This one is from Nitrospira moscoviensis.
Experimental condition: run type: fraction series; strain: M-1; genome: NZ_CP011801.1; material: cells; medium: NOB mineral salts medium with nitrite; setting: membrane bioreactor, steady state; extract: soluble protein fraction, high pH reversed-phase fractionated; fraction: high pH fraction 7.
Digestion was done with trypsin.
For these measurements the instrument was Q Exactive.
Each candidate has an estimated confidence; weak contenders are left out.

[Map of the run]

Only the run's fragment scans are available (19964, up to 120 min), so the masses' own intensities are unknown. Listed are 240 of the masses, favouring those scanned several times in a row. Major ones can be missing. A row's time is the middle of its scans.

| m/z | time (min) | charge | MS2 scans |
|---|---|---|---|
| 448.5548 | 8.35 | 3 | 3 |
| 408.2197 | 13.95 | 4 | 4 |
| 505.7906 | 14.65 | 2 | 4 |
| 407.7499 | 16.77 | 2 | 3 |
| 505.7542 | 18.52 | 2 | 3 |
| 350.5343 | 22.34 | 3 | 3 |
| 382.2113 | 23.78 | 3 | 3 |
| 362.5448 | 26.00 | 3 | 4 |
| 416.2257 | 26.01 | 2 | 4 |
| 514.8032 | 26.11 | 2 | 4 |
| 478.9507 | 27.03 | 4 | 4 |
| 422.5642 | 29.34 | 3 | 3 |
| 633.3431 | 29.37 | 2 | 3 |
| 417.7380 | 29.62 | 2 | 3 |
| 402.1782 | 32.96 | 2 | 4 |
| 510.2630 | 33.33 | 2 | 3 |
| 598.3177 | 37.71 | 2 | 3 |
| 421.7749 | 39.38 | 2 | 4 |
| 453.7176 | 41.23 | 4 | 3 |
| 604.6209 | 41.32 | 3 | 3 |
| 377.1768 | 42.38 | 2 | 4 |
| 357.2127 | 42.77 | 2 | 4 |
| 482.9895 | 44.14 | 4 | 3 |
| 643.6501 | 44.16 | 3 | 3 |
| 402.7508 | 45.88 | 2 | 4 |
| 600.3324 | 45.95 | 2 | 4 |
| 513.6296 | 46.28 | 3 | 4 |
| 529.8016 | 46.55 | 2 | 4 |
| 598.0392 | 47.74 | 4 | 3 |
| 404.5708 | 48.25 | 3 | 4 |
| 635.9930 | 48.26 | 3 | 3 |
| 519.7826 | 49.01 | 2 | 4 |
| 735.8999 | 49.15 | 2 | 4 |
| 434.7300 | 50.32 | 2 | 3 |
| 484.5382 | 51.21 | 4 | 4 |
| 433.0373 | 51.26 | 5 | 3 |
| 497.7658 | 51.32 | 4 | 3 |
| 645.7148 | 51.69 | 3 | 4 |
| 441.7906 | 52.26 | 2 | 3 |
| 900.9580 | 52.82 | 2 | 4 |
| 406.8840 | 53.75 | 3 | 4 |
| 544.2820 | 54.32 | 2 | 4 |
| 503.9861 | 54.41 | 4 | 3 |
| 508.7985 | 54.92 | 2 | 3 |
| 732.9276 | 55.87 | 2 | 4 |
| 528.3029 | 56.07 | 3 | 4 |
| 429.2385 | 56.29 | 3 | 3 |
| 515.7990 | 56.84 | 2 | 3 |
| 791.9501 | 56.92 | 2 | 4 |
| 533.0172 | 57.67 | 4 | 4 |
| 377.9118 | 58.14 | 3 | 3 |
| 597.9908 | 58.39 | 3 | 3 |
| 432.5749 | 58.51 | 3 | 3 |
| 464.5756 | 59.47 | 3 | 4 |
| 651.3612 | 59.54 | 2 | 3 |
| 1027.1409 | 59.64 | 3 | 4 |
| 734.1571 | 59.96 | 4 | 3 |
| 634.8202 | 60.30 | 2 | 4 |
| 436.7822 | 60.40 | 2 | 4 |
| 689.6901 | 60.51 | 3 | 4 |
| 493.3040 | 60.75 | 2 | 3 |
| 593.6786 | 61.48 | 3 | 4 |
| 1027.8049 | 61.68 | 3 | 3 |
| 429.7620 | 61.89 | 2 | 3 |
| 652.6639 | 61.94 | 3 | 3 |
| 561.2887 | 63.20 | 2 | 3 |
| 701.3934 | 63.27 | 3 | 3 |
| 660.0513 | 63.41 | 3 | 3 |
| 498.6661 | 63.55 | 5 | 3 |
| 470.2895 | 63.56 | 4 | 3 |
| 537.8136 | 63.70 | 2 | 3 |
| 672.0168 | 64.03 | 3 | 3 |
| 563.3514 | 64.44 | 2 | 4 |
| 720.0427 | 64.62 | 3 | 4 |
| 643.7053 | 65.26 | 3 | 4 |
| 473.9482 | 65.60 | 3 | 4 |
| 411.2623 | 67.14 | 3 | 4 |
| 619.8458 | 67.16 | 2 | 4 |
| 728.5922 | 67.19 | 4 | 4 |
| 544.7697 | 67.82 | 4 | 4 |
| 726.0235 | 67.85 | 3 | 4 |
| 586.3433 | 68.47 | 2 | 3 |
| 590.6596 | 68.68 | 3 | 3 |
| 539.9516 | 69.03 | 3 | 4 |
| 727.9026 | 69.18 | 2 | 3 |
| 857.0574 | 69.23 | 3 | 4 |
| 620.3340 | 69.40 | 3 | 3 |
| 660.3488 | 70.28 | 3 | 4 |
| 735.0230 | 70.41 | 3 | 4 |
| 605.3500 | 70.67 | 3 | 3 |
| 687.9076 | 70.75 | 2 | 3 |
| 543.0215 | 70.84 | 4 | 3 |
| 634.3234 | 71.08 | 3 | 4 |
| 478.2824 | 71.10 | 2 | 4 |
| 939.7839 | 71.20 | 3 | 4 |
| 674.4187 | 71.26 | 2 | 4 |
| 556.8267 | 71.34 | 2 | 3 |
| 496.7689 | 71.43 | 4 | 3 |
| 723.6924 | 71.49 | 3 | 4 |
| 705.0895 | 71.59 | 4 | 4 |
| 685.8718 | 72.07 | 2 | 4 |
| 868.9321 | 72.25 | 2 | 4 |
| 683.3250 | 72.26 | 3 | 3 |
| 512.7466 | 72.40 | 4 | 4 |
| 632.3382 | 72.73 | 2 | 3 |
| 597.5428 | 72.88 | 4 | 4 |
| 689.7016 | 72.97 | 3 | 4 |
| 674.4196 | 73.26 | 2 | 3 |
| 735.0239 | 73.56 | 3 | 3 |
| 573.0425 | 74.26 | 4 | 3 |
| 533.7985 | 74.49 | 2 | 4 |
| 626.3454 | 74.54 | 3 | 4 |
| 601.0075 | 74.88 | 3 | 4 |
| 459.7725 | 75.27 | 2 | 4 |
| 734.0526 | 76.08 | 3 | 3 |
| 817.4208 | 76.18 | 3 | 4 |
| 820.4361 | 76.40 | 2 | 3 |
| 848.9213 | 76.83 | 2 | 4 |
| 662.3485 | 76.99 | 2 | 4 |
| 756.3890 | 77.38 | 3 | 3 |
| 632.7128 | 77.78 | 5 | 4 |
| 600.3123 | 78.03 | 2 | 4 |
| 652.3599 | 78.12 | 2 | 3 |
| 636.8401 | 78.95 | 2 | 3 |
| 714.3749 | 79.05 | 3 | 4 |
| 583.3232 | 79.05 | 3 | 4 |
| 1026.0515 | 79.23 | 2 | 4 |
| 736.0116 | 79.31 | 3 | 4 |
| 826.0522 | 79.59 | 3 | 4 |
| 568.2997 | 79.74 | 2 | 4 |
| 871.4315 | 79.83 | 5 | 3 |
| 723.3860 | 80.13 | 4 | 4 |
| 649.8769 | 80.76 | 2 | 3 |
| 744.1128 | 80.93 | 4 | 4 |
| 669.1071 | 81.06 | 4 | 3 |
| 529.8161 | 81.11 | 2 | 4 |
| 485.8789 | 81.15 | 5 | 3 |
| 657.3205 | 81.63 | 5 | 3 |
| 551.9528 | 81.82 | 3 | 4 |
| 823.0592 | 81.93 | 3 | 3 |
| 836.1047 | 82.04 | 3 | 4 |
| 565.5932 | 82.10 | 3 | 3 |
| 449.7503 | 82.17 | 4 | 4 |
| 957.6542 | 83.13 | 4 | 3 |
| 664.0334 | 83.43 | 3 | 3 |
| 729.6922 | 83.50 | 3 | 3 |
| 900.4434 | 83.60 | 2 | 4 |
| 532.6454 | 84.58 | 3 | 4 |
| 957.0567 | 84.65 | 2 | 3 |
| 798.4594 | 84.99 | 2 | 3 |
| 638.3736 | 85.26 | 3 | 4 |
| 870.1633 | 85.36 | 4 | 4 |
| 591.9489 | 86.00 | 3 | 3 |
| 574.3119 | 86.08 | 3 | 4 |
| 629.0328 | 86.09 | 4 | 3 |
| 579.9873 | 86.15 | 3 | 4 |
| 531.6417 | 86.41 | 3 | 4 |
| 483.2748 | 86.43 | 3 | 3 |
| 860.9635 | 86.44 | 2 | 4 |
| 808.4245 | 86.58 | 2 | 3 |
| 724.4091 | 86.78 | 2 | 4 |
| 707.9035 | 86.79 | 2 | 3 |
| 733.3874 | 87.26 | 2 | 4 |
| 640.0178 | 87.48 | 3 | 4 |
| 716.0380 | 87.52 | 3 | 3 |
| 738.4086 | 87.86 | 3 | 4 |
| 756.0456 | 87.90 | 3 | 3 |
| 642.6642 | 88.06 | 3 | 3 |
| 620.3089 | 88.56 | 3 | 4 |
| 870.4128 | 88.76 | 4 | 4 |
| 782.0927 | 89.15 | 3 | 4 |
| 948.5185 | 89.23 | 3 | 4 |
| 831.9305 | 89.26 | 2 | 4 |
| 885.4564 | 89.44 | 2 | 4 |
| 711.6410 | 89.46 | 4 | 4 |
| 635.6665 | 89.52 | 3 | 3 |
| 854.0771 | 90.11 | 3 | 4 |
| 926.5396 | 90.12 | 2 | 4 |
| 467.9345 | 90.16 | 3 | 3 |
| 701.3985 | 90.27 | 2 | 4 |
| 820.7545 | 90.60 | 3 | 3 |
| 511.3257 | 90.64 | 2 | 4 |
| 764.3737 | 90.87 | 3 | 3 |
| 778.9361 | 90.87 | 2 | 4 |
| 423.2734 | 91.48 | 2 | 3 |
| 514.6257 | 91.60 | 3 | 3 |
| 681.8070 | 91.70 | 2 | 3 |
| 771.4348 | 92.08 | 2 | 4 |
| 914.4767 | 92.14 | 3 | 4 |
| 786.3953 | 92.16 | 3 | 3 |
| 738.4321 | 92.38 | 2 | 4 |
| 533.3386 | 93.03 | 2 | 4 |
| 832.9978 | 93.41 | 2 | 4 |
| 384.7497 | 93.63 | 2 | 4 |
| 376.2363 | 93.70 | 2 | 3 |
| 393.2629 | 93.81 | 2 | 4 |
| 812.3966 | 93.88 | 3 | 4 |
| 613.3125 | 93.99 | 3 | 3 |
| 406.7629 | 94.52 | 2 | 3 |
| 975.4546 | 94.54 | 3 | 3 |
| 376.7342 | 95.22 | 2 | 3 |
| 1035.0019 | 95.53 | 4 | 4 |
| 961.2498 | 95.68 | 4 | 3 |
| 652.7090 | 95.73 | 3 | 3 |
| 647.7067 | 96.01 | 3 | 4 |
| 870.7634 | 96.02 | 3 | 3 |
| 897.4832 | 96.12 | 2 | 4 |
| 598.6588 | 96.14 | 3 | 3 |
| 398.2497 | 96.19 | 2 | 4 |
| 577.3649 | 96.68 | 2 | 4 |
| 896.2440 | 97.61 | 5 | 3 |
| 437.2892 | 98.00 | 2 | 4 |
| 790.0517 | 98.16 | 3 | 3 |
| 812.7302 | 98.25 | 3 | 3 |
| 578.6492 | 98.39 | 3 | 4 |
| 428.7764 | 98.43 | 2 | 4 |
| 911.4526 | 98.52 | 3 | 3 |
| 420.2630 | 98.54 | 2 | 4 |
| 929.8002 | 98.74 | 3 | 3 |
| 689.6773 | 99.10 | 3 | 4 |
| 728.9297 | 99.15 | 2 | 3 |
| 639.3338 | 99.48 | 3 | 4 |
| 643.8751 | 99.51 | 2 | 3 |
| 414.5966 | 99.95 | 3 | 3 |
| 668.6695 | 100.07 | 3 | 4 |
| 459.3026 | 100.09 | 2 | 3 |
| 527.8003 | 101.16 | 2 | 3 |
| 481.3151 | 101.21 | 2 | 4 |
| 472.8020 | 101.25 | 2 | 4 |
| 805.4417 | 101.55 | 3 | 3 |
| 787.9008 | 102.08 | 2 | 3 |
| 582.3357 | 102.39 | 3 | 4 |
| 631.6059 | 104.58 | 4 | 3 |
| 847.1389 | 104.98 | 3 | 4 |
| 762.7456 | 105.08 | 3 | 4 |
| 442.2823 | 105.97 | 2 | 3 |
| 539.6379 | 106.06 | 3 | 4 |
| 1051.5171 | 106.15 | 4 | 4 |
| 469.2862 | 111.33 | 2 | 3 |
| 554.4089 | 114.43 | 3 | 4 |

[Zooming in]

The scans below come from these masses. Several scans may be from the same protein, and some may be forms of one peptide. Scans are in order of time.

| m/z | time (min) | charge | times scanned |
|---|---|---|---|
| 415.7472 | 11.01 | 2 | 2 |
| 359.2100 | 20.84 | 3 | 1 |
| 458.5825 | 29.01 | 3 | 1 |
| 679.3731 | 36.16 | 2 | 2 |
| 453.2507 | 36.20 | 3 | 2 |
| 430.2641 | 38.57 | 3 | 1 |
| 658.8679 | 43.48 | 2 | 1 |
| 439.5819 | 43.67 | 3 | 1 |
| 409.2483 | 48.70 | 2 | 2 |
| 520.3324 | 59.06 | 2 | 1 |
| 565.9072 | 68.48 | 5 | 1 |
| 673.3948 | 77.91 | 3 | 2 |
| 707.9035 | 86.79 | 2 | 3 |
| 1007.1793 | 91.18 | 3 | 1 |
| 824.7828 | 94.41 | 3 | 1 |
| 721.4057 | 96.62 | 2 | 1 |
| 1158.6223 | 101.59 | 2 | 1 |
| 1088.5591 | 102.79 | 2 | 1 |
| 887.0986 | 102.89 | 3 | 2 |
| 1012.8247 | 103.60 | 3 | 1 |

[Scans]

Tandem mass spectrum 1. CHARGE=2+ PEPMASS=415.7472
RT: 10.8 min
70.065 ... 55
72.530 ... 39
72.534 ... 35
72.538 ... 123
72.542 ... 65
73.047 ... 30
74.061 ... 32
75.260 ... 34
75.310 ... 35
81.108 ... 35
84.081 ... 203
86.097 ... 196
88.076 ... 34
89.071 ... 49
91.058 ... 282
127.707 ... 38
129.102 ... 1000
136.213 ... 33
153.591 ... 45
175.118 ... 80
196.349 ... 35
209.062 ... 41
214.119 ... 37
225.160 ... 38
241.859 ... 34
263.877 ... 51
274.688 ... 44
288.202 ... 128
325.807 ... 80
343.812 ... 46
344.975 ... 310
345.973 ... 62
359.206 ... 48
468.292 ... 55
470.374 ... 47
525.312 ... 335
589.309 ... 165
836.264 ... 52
Ranked matches:
- KM[+15.9949]APVIR - very likely
Fragment annotation:
| m/z | ion |
|---|---|
| 84.081 | immonium K-NH3 |
| 86.097 | immonium L/I |
| 288.202 | y2 |
| 175.118 | y1 |
| 70.065 | immonium P |

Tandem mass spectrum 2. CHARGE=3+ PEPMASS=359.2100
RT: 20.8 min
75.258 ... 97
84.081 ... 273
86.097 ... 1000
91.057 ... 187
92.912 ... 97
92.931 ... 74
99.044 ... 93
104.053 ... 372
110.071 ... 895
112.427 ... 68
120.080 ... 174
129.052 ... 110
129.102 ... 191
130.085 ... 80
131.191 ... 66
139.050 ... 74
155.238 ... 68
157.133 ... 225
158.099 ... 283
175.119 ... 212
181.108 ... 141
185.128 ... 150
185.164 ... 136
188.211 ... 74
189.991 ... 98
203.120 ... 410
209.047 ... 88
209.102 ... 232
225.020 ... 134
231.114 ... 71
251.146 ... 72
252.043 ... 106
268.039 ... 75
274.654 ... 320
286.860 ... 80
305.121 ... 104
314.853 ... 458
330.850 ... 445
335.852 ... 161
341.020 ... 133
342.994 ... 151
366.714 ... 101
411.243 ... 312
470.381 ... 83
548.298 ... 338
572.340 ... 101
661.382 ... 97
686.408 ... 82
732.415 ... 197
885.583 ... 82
Ranked matches:
- MVIAIHHVR - near certain
Fragment annotation:
| m/z | ion |
|---|---|
| 86.097 | immonium L/I |
| 110.071 | immonium H |
| 203.120 | a2 |
| 104.053 | immonium M |
| 548.298 | y4 |
| 274.654 | y4 2+ |
| 411.243 | y3 |
| 157.133 | int(IA-CO) |
| 175.119 | y1 |
| 732.415 | y6 |
| 185.128 | int(IA) |
| 366.714 | y6 2+ |
| 661.382 | y5 |
| 251.146 | int(IH) |
| 231.114 | b2 |

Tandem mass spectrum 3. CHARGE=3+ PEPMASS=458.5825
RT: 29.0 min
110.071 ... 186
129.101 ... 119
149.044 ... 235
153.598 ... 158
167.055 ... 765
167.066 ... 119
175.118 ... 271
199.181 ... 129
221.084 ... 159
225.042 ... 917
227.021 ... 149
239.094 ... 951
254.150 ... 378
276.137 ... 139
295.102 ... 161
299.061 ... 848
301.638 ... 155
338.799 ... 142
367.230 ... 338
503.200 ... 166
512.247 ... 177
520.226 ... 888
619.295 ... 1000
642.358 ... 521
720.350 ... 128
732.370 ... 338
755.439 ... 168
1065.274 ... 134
Ranked matches:
- M[+15.9949]KPGVLIVNC[+57.0215]AR - very likely
Fragment annotation:
| m/z | ion |
|---|---|
| 619.295 | y5 |
| 520.226 | y4 |
| 642.358 | b6 |
| 254.150 | int(PGV) |
| 367.230 | int(PGVL) |
| 732.370 | y6 |
| 175.118 | y1 |
| 512.247 | b5-NH3 |
| 755.439 | b7 |
| 503.200 | y4-NH3 |
| 301.638 | y5-NH3 2+ |
| 276.137 | b2 |

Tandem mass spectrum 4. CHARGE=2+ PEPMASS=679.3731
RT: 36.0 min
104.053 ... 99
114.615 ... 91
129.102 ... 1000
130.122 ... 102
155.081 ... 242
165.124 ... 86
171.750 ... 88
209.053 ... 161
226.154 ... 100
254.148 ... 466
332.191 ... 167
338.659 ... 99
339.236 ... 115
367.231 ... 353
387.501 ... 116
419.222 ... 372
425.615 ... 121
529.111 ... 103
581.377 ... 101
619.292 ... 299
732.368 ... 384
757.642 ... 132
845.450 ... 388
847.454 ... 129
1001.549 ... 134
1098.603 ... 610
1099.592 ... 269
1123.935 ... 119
Ranked matches:
- MKPGVLIVNC[+57.0215]AR - very likely
Fragment annotation:
| m/z | ion |
|---|---|
| 1098.603 | y10 |
| 254.148 | int(PGV) |
| 845.450 | y7 |
| 732.368 | y6 |
| 367.231 | int(PGVL) |
| 619.292 | y5 |
| 1001.549 | y9 |
| 104.053 | immonium M |

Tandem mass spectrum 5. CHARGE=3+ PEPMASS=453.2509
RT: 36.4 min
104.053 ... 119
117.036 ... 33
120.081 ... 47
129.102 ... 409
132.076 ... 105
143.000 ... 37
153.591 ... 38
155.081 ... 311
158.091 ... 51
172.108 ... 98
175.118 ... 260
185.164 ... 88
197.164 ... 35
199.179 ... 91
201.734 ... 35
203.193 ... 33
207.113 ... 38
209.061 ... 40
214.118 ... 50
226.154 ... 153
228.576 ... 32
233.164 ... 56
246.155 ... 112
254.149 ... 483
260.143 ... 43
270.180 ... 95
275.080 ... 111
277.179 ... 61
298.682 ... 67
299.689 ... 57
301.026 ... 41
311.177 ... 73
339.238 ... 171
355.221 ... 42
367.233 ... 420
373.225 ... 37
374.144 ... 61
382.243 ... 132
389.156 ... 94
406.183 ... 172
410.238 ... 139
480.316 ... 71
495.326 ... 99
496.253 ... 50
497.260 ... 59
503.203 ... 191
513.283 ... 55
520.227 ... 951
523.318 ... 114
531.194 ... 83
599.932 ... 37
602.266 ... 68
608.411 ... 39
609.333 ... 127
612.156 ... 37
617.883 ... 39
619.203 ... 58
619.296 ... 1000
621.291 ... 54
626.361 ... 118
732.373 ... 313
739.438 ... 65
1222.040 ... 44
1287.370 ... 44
Compared with scan 3, this peptide measures about 15.99 Da lighter. The peaks in common include scan 3's y1, y4, y5 and y6. Shifted by that mass: scan 3's b2 to 260.143, b6 to 626.361.
Ranked matches:
- MKPGVLIVNC[+57.0215]AR - near certain
Fragment annotation:
| m/z | ion |
|---|---|
| 619.296 | y5 |
| 520.227 | y4 |
| 254.149 | int(PGV) |
| 367.233 | int(PGVL) |
| 732.373 | y6 |
| 155.081 | int(PG) |
| 175.118 | y1 |
| 503.203 | y4-NH3 |
| 406.183 | y3 |
| 226.154 | int(KP) |
| 382.243 | int(KPGV) |
| 609.333 | b6-NH3 |
| 104.053 | immonium M |
| 626.361 | b6 |
| 246.155 | y2 |
| 275.080 | int(NC[+57.0215]) |
| 270.180 | int(GVL) |
| 389.156 | y3-NH3 |
| 480.316 | int(PGVLI) |
| 602.266 | y5-NH3 |
| 513.283 | b5 |
| 158.091 | y1-NH3 |
| 214.118 | int(VN) |
| 496.253 | b5-NH3 |
| 260.143 | b2 |

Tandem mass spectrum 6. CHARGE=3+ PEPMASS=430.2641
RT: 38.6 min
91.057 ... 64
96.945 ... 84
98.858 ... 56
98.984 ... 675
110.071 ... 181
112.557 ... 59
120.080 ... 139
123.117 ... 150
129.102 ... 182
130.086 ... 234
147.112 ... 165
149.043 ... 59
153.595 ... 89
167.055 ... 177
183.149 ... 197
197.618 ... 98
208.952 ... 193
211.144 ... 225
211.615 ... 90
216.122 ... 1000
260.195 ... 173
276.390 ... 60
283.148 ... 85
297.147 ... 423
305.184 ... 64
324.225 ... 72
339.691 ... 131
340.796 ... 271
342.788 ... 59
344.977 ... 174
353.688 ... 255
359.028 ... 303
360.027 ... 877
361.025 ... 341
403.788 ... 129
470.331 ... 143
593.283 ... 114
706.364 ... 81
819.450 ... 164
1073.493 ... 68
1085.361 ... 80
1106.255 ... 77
Ranked matches:
- RQHGNLLPLLK - near certain
Fragment annotation:
| m/z | ion |
|---|---|
| 297.147 | b5 2+ |
| 353.688 | b6 2+ |
| 130.086 | y1-NH3 |
| 129.102 | y1-H2O |
| 110.071 | immonium H |
| 260.195 | y2 |
| 147.112 | y1 |
| 819.450 | b7 |
| 470.331 | y4 |
| 593.283 | b5 |
| 211.615 | b3 2+ |
| 706.364 | b6 |
| 324.225 | int(LLP) |

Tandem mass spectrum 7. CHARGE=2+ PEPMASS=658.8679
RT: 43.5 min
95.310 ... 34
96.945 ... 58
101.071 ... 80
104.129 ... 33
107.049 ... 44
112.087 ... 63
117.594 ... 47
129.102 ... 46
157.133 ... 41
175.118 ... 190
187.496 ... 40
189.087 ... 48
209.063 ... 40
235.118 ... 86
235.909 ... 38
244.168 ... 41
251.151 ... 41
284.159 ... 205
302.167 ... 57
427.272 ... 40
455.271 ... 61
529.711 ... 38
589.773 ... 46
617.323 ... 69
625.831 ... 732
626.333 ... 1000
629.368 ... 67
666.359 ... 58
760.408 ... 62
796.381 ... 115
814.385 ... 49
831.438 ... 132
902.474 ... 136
Ranked matches:
- STLIAAMSAARPK - near certain
Fragment annotation:
| m/z | ion |
|---|---|
| 284.159 | b3-H2O |
| 902.474 | y9 |
| 831.438 | y8 |
| 629.368 | y6 |
| 112.087 | immonium R-NH3 |
| 760.408 | y7 |
| 302.167 | b3 |
| 189.087 | b2 |
| 129.102 | y1-H2O |
| 244.168 | y2 |

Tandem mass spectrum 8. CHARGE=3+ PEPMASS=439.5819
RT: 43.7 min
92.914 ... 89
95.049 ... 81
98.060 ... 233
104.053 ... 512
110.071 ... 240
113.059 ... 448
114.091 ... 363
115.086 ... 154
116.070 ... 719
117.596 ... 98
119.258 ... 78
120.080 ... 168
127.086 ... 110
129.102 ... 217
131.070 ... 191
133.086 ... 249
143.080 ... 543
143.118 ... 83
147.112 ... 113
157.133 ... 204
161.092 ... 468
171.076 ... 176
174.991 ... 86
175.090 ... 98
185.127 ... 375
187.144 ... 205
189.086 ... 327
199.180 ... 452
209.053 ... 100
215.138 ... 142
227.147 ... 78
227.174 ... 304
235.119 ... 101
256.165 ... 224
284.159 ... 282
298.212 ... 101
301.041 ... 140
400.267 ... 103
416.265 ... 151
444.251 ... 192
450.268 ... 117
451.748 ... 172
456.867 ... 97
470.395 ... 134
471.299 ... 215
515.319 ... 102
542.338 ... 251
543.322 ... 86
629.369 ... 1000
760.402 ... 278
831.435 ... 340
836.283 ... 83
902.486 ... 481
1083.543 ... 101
The same neutral mass as scan 7, in a different charge state and at about the same time. Recurring here: scan 7's b2, y6, y7, y8 and y9.
Ranked matches:
- STLIAAMSAARPK - near certain
Fragment annotation:
| m/z | ion |
|---|---|
| 629.369 | y6 |
| 104.053 | immonium M |
| 902.486 | y9 |
| 161.092 | a2 |
| 831.435 | y8 |
| 189.086 | b2 |
| 284.159 | b3-H2O |
| 760.402 | y7 |
| 542.338 | y5 |
| 256.165 | int(IAA) |
| 129.102 | y1-H2O |
| 471.299 | y4 |
| 171.076 | b2-H2O |
| 451.748 | y9 2+ |
| 147.112 | y1 |
| 400.267 | y3 |
| 298.212 | int(LIA) |

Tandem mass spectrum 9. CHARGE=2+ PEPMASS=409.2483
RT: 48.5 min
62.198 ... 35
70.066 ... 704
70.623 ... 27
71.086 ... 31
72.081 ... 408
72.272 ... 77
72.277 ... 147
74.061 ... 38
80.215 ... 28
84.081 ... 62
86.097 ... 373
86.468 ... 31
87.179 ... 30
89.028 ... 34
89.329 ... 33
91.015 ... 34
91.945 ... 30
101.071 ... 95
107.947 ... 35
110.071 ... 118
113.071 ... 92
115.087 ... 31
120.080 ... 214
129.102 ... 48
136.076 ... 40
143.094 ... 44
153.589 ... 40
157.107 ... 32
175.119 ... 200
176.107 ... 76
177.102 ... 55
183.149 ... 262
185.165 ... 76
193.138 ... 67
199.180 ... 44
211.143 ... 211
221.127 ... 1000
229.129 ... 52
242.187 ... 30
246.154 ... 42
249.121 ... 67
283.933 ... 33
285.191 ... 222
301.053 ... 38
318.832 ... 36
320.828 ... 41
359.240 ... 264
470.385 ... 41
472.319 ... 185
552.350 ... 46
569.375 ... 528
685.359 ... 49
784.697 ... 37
Ranked matches:
- TFPLLAR - near certain
Fragment annotation:
| m/z | ion |
|---|---|
| 221.127 | a2 |
| 70.066 | immonium P |
| 569.375 | y5 |
| 86.097 | immonium L/I |
| 359.240 | y3 |
| 183.149 | int(PL-CO) |
| 285.191 | y5 2+ |
| 120.080 | immonium F |
| 211.143 | int(PL) |
| 175.119 | y1 |
| 472.319 | y4 |
| 249.121 | b2 |
| 229.129 | y2-NH3 |
| 552.350 | y5-NH3 |
| 246.154 | y2 |
| 74.061 | a1 |
| 157.107 | y1-H2O |

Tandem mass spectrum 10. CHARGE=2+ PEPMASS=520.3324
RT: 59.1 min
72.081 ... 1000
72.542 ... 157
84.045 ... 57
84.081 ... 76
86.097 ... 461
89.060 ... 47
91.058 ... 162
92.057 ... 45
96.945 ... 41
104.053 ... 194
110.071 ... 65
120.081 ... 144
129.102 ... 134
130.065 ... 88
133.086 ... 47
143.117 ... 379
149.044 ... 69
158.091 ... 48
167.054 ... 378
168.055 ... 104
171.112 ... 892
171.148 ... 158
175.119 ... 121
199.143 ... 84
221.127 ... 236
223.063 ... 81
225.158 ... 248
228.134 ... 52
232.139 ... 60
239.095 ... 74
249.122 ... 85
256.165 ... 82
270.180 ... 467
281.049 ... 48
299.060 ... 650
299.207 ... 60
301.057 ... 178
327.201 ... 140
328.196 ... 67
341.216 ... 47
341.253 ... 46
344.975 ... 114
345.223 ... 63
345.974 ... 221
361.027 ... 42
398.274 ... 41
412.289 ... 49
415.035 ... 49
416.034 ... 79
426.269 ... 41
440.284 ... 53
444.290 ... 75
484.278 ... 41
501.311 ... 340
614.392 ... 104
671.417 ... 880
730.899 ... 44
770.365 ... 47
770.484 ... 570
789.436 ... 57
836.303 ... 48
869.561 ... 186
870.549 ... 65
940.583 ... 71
Ranked matches:
- VAVVGIGVLGR - near certain
Fragment annotation:
| m/z | ion |
|---|---|
| 72.081 | immonium V |
| 171.112 | b2 |
| 671.417 | y7 |
| 770.484 | y8 |
| 270.180 | b3 |
| 86.097 | immonium L/I |
| 143.117 | a2 |
| 501.311 | y5 |
| 171.148 | int(VV-CO) |
| 327.201 | int(AVVG) |
| 175.119 | y1 |
| 614.392 | y6 |
| 199.143 | int(VV) |
| 256.165 | int(VVG) |
| 444.290 | y4 |
| 940.583 | y10 |
| 328.196 | y3-NH3 |
| 345.223 | y3 |
| 232.139 | y2 |
| 228.134 | int(GIG) |
| 158.091 | y1-NH3 |
| 426.269 | b5 |
| 398.274 | a5 |

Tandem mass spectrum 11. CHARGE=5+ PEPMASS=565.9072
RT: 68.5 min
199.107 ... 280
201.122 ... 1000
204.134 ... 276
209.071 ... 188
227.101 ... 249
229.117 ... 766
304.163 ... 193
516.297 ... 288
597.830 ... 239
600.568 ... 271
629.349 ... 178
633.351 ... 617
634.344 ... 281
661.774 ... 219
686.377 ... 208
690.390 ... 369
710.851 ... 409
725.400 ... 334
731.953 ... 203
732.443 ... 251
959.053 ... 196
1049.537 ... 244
Ranked matches:
- VEVVPEGHMLLIHNIDRPGVIGM[+15.9949]VGK - toss-up
- VEVVPEGHM[+15.9949]LLIHNIDRPGVIGMVGK - long shot
Too few site-determining ions to place the modification firmly.
Fragment annotation (best match):
| m/z | ion |
|---|---|
| 201.122 | a2 |
| 229.117 | b2 |
| 204.134 | y2 |
| 686.377 | y13 2+ |
| 629.349 | y12 2+ |

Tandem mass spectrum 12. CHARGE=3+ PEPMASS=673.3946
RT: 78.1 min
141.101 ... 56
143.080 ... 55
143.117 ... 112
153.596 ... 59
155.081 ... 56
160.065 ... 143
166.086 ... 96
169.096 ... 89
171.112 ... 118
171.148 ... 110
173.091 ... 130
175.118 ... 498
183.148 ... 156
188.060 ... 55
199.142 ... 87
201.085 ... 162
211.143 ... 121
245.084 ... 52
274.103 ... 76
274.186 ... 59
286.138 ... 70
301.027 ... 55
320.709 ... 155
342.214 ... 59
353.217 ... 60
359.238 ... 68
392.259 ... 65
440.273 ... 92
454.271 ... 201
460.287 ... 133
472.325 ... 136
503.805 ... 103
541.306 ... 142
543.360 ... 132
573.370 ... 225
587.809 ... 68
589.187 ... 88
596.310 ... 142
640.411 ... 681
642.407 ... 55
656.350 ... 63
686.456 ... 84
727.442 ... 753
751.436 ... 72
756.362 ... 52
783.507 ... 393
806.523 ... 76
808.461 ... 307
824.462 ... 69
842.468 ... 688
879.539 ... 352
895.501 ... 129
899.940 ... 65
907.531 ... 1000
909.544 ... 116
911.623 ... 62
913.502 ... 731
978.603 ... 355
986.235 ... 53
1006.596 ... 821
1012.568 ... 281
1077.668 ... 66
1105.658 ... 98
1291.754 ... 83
Ranked matches:
- AEALRPLGVVVADSPALALR - near certain
Fragment annotation:
| m/z | ion |
|---|---|
| 907.531 | b9 |
| 1006.596 | b10 |
| 727.442 | y7 |
| 913.502 | y9 |
| 842.468 | y8 |
| 640.411 | y6 |
| 175.118 | y1 |
| 978.603 | a10 |
| 879.539 | a9 |
| 808.461 | b8 |
| 1012.568 | y10 |
| 454.271 | b9 2+ |
| 201.085 | b2 |
| 183.148 | int(PL-CO) |
| 320.709 | y6 2+ |
| 541.306 | b5 |
| 472.325 | y4 |
| 543.360 | y5 |
| 173.091 | a2 |
| 895.501 | y9-H2O |
| 211.143 | int(PL) |
| 171.112 | int(LG) |
| 909.544 | y18 2+ |
| 143.117 | int(LG-CO) |
| 171.148 | int(VV-CO) |
| 503.805 | b10 2+ |
| 1105.658 | b11 |
| 169.096 | int(PA) |
| 199.142 | int(VV) |
| 274.103 | int(ADS) |
| 751.436 | b7 |
| 286.138 | int(VAD) |
| 824.462 | y8-H2O |
| 359.238 | y3 |
| 1077.668 | a11 |
| 353.217 | int(PALA) |
| 342.214 | y3-NH3 |
| 141.101 | int(PA-CO) |

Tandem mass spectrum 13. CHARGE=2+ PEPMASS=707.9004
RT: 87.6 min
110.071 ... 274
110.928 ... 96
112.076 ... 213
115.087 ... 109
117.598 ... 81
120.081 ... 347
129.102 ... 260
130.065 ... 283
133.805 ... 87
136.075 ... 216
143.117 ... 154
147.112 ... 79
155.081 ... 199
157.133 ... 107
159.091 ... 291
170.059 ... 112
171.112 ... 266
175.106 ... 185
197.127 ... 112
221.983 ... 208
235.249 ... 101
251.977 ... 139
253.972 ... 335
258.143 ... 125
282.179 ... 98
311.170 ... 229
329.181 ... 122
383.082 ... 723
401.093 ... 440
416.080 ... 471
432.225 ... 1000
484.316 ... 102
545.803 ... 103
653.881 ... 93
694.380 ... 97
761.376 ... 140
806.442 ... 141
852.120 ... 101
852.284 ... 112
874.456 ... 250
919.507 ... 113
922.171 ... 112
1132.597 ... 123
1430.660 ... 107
Ranked matches:
- IGLSAVLDLTPGMK - very likely
Fragment annotation:
| m/z | ion |
|---|---|
| 432.225 | y4 |
| 171.112 | b2 |
| 129.102 | y1-H2O |
| 143.117 | a2 |
| 761.376 | y7 |
| 258.143 | int(GLS) |
| 329.181 | int(GLSA) |
| 147.112 | y1 |

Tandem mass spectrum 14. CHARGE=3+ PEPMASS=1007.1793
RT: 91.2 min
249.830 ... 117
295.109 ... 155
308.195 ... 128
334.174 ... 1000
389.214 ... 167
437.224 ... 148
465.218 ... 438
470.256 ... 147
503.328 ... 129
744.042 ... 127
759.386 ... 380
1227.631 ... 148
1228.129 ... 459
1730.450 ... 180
Ranked matches:
- AVYMVPTLSALATTAAGRPGC[+57.0215]GIPESALDK picked at isotope +2 - toss-up
Fragment annotation:
| m/z | ion |
|---|---|
| 334.174 | b3 |
| 1228.129 | y25 2+ iso1 |
| 465.218 | b4 |
| 759.386 | y7 |
| 295.109 | int(YM) |
| 437.224 | a4 |
| 1227.631 | y25 2+ |

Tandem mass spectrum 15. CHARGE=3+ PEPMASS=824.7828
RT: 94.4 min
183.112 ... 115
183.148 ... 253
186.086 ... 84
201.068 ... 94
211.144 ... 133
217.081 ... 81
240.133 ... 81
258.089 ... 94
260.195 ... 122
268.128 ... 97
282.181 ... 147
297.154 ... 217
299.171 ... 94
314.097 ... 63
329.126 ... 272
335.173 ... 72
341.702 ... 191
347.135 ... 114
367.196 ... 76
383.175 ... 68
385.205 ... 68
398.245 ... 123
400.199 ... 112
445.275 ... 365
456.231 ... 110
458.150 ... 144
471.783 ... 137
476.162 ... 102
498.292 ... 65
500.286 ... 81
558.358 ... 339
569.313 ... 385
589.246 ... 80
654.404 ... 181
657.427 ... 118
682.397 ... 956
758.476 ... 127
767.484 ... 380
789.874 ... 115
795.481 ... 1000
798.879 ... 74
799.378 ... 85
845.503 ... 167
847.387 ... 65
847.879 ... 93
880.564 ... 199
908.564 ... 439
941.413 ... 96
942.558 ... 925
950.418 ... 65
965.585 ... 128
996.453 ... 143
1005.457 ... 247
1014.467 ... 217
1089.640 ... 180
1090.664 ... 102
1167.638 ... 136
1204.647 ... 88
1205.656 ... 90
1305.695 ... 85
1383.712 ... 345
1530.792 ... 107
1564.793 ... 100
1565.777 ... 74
Ranked matches:
- RGGNALLIIGSDTDFPSTVLGQIK - near certain
Fragment annotation:
| m/z | ion |
|---|---|
| 795.481 | b8 |
| 682.397 | b7 |
| 942.558 | y9 |
| 908.564 | b9 |
| 569.313 | b6 |
| 767.484 | a8 |
| 445.275 | y4 |
| 1383.712 | b14 |
| 558.358 | y5 |
| 880.564 | a9 |
| 341.702 | b7 2+ |
| 654.404 | a7 |
| 845.503 | y8 |
| 471.783 | y9 2+ |
| 1167.638 | b12 |
| 965.585 | b10 |
| 758.476 | y7 |
| 398.245 | b8 2+ |
| 260.195 | y2 |
| 657.427 | y6 |
| 456.231 | b5 |
| 1530.792 | b15 |
| 1564.793 | y15 |
| 299.171 | int(NAL) |
| 1205.656 | y11 iso1 |
| 1204.647 | y11 |
| 1305.695 | y12 |
| 186.086 | int(NA) |
| 217.081 | int(DT) |
| 385.205 | int(PSTV) |
| 498.292 | int(PSTVL) |

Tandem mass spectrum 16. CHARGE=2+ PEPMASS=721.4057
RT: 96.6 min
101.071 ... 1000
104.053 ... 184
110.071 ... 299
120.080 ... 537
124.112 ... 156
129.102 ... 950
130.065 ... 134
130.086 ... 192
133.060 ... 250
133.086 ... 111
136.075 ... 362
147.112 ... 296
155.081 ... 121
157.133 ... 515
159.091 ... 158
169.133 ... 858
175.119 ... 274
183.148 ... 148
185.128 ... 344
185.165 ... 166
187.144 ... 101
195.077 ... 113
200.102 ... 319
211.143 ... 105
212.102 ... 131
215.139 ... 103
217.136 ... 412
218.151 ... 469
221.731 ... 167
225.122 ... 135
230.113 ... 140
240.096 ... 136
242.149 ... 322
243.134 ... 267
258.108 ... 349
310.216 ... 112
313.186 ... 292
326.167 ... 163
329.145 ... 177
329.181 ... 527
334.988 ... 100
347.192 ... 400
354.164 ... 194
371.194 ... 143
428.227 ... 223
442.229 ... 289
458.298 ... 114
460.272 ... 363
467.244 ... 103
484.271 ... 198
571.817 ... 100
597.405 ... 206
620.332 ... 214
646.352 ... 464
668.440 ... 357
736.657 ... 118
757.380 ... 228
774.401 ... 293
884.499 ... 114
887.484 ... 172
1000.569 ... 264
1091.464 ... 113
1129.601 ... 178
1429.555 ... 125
Ranked matches:
- LAQELLQWIEAK - near certain
Fragment annotation:
| m/z | ion |
|---|---|
| 101.071 | immonium Q |
| 129.102 | y1-H2O |
| 329.181 | y3-H2O |
| 157.133 | a2 |
| 218.151 | y2 |
| 646.352 | y5 |
| 347.192 | y3 |
| 460.272 | y4 |
| 185.128 | b2 |
| 147.112 | y1 |
| 774.401 | y6 |
| 313.186 | b3 |
| 442.229 | b4 |
| 1000.569 | y8 |
| 757.380 | y6-NH3 |
| 428.227 | int(LQW) |
| 620.332 | y10-H2O 2+ |
| 484.271 | int(QELL) |
| 130.086 | y1-NH3 |
| 329.145 | int(AQE) |
| 887.484 | y7 |
| 159.091 | immonium W |
| 371.194 | int(QEL) |

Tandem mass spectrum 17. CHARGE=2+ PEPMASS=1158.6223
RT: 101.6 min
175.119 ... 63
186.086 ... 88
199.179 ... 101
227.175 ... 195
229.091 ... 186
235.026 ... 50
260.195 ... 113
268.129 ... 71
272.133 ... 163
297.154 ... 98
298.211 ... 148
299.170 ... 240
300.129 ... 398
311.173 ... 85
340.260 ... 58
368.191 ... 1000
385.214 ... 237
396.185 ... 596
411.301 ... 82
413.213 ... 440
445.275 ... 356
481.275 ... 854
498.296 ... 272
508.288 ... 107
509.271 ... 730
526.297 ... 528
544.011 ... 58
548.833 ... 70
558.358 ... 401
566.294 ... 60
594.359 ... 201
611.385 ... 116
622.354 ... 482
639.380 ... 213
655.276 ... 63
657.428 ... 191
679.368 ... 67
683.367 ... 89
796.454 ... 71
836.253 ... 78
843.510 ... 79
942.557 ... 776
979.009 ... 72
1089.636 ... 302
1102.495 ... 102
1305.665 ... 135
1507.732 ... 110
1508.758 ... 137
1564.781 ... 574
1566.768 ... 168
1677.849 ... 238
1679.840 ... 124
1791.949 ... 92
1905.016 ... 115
Relative to scan 15, this peptide measures about 156.10 Da lighter. Shared peaks include that scan's y2, y4, y5, y6, y9 and y15. Shifted by that mass: scan 15's b5 to 300.129 (b4 here), b6 to 413.213 (b5 here), b7 to 526.297 (b6 here), b8 to 639.380 (b7 here).
Ranked matches:
- GGNALLIIGSDTDFPSTVLGQIK - near certain
Fragment annotation:
| m/z | ion |
|---|---|
| 942.557 | y9 |
| 509.271 | b6-NH3 |
| 396.185 | b5-NH3 |
| 1564.781 | y15 |
| 526.297 | b6 |
| 622.354 | b7-NH3 |
| 413.213 | b5 |
| 558.358 | y5 |
| 300.129 | b4 |
| 445.275 | y4 |
| 1089.636 | y10 |
| 299.170 | int(NAL) |
| 1677.849 | y16 |
| 639.380 | b7 |
| 227.175 | int(LL) |
| 657.428 | y6 |
| 229.091 | b3 |
| 272.133 | a4 |
| 298.211 | int(ALL) |
| 611.385 | a7 |
| 260.195 | y2 |
| 508.288 | b6-H2O |
| 199.179 | int(LL-CO) |
| 186.086 | int(NA) |
| 340.260 | int(LLI) |

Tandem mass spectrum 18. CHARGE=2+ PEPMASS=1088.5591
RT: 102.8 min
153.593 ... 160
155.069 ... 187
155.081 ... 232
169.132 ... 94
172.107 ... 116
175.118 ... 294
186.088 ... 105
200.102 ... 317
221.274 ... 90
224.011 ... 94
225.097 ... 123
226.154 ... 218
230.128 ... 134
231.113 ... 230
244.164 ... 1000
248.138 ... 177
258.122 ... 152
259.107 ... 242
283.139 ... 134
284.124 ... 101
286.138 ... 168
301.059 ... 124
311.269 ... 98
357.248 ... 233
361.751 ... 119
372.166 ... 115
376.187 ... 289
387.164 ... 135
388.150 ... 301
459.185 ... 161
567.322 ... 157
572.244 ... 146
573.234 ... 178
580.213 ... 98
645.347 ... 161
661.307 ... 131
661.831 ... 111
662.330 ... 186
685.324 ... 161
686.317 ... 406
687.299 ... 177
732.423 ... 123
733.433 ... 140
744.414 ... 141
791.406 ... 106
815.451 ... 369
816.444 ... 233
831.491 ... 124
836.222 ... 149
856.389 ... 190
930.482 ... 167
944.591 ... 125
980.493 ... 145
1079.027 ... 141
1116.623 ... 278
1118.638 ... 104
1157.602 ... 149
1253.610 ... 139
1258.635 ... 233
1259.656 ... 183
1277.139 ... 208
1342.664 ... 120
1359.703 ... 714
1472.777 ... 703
Ranked matches:
- QFEANIITTNLDAVVNWAR picked at isotope +1 - near certain
Fragment annotation:
| m/z | ion |
|---|---|
| 1359.703 | y12 |
| 1472.777 | y13 |
| 686.317 | b6-NH3 |
| 815.451 | y7 |
| 388.150 | b3-NH3 |
| 175.118 | y1 |
| 259.107 | b2-NH3 |
| 1258.635 | y11 |
| 573.234 | b5-NH3 |
| 248.138 | a2 |
| 286.138 | int(DAV) |
| 930.482 | y8 |
| 645.347 | y5 |
| 685.324 | b6-H2O |
| 459.185 | b4-NH3 |
| 258.122 | b2-H2O |
| 1157.602 | y10 |
| 572.244 | b5-H2O |
| 744.414 | y6 |
| 387.164 | b3-H2O |
| 1342.664 | b12-H2O |
| 372.166 | int(NWA) |

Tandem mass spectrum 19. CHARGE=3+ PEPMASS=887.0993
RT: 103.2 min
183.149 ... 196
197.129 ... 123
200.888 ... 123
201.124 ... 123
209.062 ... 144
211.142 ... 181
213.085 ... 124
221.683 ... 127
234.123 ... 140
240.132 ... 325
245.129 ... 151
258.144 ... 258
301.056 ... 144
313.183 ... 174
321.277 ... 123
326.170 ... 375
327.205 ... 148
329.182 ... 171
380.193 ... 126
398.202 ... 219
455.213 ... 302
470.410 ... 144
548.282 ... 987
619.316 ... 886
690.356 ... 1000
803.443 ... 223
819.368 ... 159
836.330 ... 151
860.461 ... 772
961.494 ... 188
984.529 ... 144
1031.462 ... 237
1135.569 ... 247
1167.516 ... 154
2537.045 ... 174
Ranked matches:
- GSLANPLDEITSYYSSTGLAAPFER - very likely
Fragment annotation:
| m/z | ion |
|---|---|
| 690.356 | y6 |
| 548.282 | y4 |
| 619.316 | y5 |
| 860.461 | y8 |
| 326.170 | int(PLD) |
| 240.132 | b3-H2O |
| 455.213 | int(PLDE) |
| 258.144 | b3 |
| 1135.569 | y11 |
| 803.443 | y7 |
| 183.149 | int(PL-CO) |
| 211.142 | int(PL) |
| 329.182 | b4 |
| 245.129 | int(PF) |
| 201.124 | int(SL) |

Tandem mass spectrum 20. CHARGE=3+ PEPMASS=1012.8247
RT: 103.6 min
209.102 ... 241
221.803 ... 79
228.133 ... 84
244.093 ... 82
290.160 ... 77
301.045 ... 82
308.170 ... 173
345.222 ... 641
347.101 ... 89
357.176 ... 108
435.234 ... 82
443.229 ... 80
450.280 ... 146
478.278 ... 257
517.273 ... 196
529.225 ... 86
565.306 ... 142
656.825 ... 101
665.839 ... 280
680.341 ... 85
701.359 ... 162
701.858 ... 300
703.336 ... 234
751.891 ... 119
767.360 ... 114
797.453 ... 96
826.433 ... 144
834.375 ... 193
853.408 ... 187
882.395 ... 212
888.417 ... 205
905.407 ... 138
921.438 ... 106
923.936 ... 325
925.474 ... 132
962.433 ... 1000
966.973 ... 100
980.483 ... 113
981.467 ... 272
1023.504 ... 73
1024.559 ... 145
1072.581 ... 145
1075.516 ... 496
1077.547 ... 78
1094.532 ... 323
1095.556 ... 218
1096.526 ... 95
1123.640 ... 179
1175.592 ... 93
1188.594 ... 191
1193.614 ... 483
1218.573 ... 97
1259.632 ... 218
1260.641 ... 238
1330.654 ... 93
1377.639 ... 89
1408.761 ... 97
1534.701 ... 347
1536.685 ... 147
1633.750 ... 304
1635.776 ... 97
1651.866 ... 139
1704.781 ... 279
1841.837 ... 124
Ranked matches:
- GLLGHSDSDVLVHAVC[+57.0215]DALLGAMGEGDLGR picked at isotope +2 - near certain
Fragment annotation:
| m/z | ion |
|---|---|
| 962.433 | y10 |
| 345.222 | y3 |
| 1075.516 | y11 |
| 1193.614 | b12 |
| 1534.701 | y15 |
| 923.936 | b18 2+ |
| 1094.532 | b11 |
| 1633.750 | y16 |
| 701.858 | b14 2+ iso1 |
| 665.839 | b13 2+ |
| 1704.781 | y17 |
| 981.467 | b10 |
| 478.278 | b5 |
| 209.102 | int(HA) |
| 1260.641 | y13 iso1 |
| 703.336 | y7 |
| 1259.632 | y13 |
| 882.395 | b9 |
| 888.417 | b17 2+ |
| 517.273 | y5 |
| 834.375 | y8 |
| 1188.594 | y12 |
| 308.170 | int(LGH) |
| 701.359 | b14 2+ |
| 450.280 | a5 |
| 565.306 | b6 |
| 905.407 | y9 |
| 1841.837 | y18 |
| 767.360 | b8 |
| 980.483 | b19 2+ |
| 921.438 | y18 2+ |
| 656.825 | b13-H2O 2+ |
| 1175.592 | b12-H2O |
| 1330.654 | b13 |
| 347.101 | int(C[+57.0215]DA) |
| 680.341 | b7 |
| 244.093 | int(GEG) |
| 443.229 | y4-NH3 |

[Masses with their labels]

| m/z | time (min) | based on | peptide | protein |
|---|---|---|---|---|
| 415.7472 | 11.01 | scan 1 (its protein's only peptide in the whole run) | KM[+15.9949]APVIR | nuoB (rests on one peptide) |
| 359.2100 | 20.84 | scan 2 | MVIAIHHVR | Putative Imidazolonepropionase (A0A0K2G946) |
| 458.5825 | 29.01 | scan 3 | M[+15.9949]KPGVLIVNC[+57.0215]AR | serA |
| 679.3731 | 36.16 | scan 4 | MKPGVLIVNC[+57.0215]AR | serA |
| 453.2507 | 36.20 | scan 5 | MKPGVLIVNC[+57.0215]AR | serA |
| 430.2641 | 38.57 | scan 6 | RQHGNLLPLLK | Putative (Glutamate-ammonia-ligase) adenylyltransferase, subunit A (Modular protein) (A0A0K2GAU2) |
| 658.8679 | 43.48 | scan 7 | STLIAAMSAARPK | obg |
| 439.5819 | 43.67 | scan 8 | STLIAAMSAARPK | obg |
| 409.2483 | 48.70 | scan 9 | TFPLLAR | Putative (Glutamate-ammonia-ligase) adenylyltransferase, subunit A (Modular protein) (A0A0K2GAU2) |
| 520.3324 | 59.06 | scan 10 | VAVVGIGVLGR | 3-hydroxyacid dehydrogenase (A0A0K2GK06) |
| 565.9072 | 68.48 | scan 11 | VEVVPEGHMLLIHNIDRPGVIGM[+15.9949]VGK (uncertain) | serA, if the peptide is right |
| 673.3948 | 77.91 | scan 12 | AEALRPLGVVVADSPALALR | 3-hydroxyacid dehydrogenase (A0A0K2GK06) |
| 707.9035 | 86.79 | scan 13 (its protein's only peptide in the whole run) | IGLSAVLDLTPGMK | devR (rests on one peptide) |
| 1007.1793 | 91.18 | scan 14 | AVYMVPTLSALATTAAGRPGC[+57.0215]GIPESALDK picked at isotope +2 (uncertain) | Putative Imidazolonepropionase (A0A0K2G946), if the peptide is right |
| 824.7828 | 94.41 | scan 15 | RGGNALLIIGSDTDFPSTVLGQIK | serA |
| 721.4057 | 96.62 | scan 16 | LAQELLQWIEAK | Putative (Glutamate-ammonia-ligase) adenylyltransferase, subunit A (Modular protein) (A0A0K2GAU2) |
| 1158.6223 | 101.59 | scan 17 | GGNALLIIGSDTDFPSTVLGQIK | serA |
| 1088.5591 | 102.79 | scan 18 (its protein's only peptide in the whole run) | QFEANIITTNLDAVVNWAR picked at isotope +1 | nuoB (rests on one peptide) |
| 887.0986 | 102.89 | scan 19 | GSLANPLDEITSYYSSTGLAAPFER | Putative (Glutamate-ammonia-ligase) adenylyltransferase, subunit A (Modular protein) (A0A0K2GAU2) |
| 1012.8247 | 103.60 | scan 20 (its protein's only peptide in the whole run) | GLLGHSDSDVLVHAVC[+57.0215]DALLGAMGEGDLGR picked at isotope +2 | ispF (rests on one peptide) |

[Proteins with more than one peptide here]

- Scans 1 and 18: 2 peptides of NADH-quinone oxidoreductase subunit B (nuoB, A0A0K2G7Q1). These scans cover residues 7-25 and 80-86 of its 159 residues.
- Scans 3, 4, 5, 15 and 17: 3 peptides of D-3-phosphoglycerate dehydrogenase (serA, A0A0K2GHQ9). These scans cover residues 223-234 and 494-517 of its 531 residues. Scan 11 may belong here too.
- Scans 6, 9, 16 and 19: 4 peptides of Putative (Glutamate-ammonia-ligase) adenylyltransferase, subunit A (Modular protein) (NITMOv2_1289, A0A0K2GAU2). These scans cover residues 332-338, 353-363, 510-521 and 539-563 of its 751 residues.
- Scans 10 and 12: 2 peptides of 3-hydroxyacid dehydrogenase (NITMOv2_4821, A0A0K2GK06). These scans cover residues 3-13 and 36-55 of its 289 residues.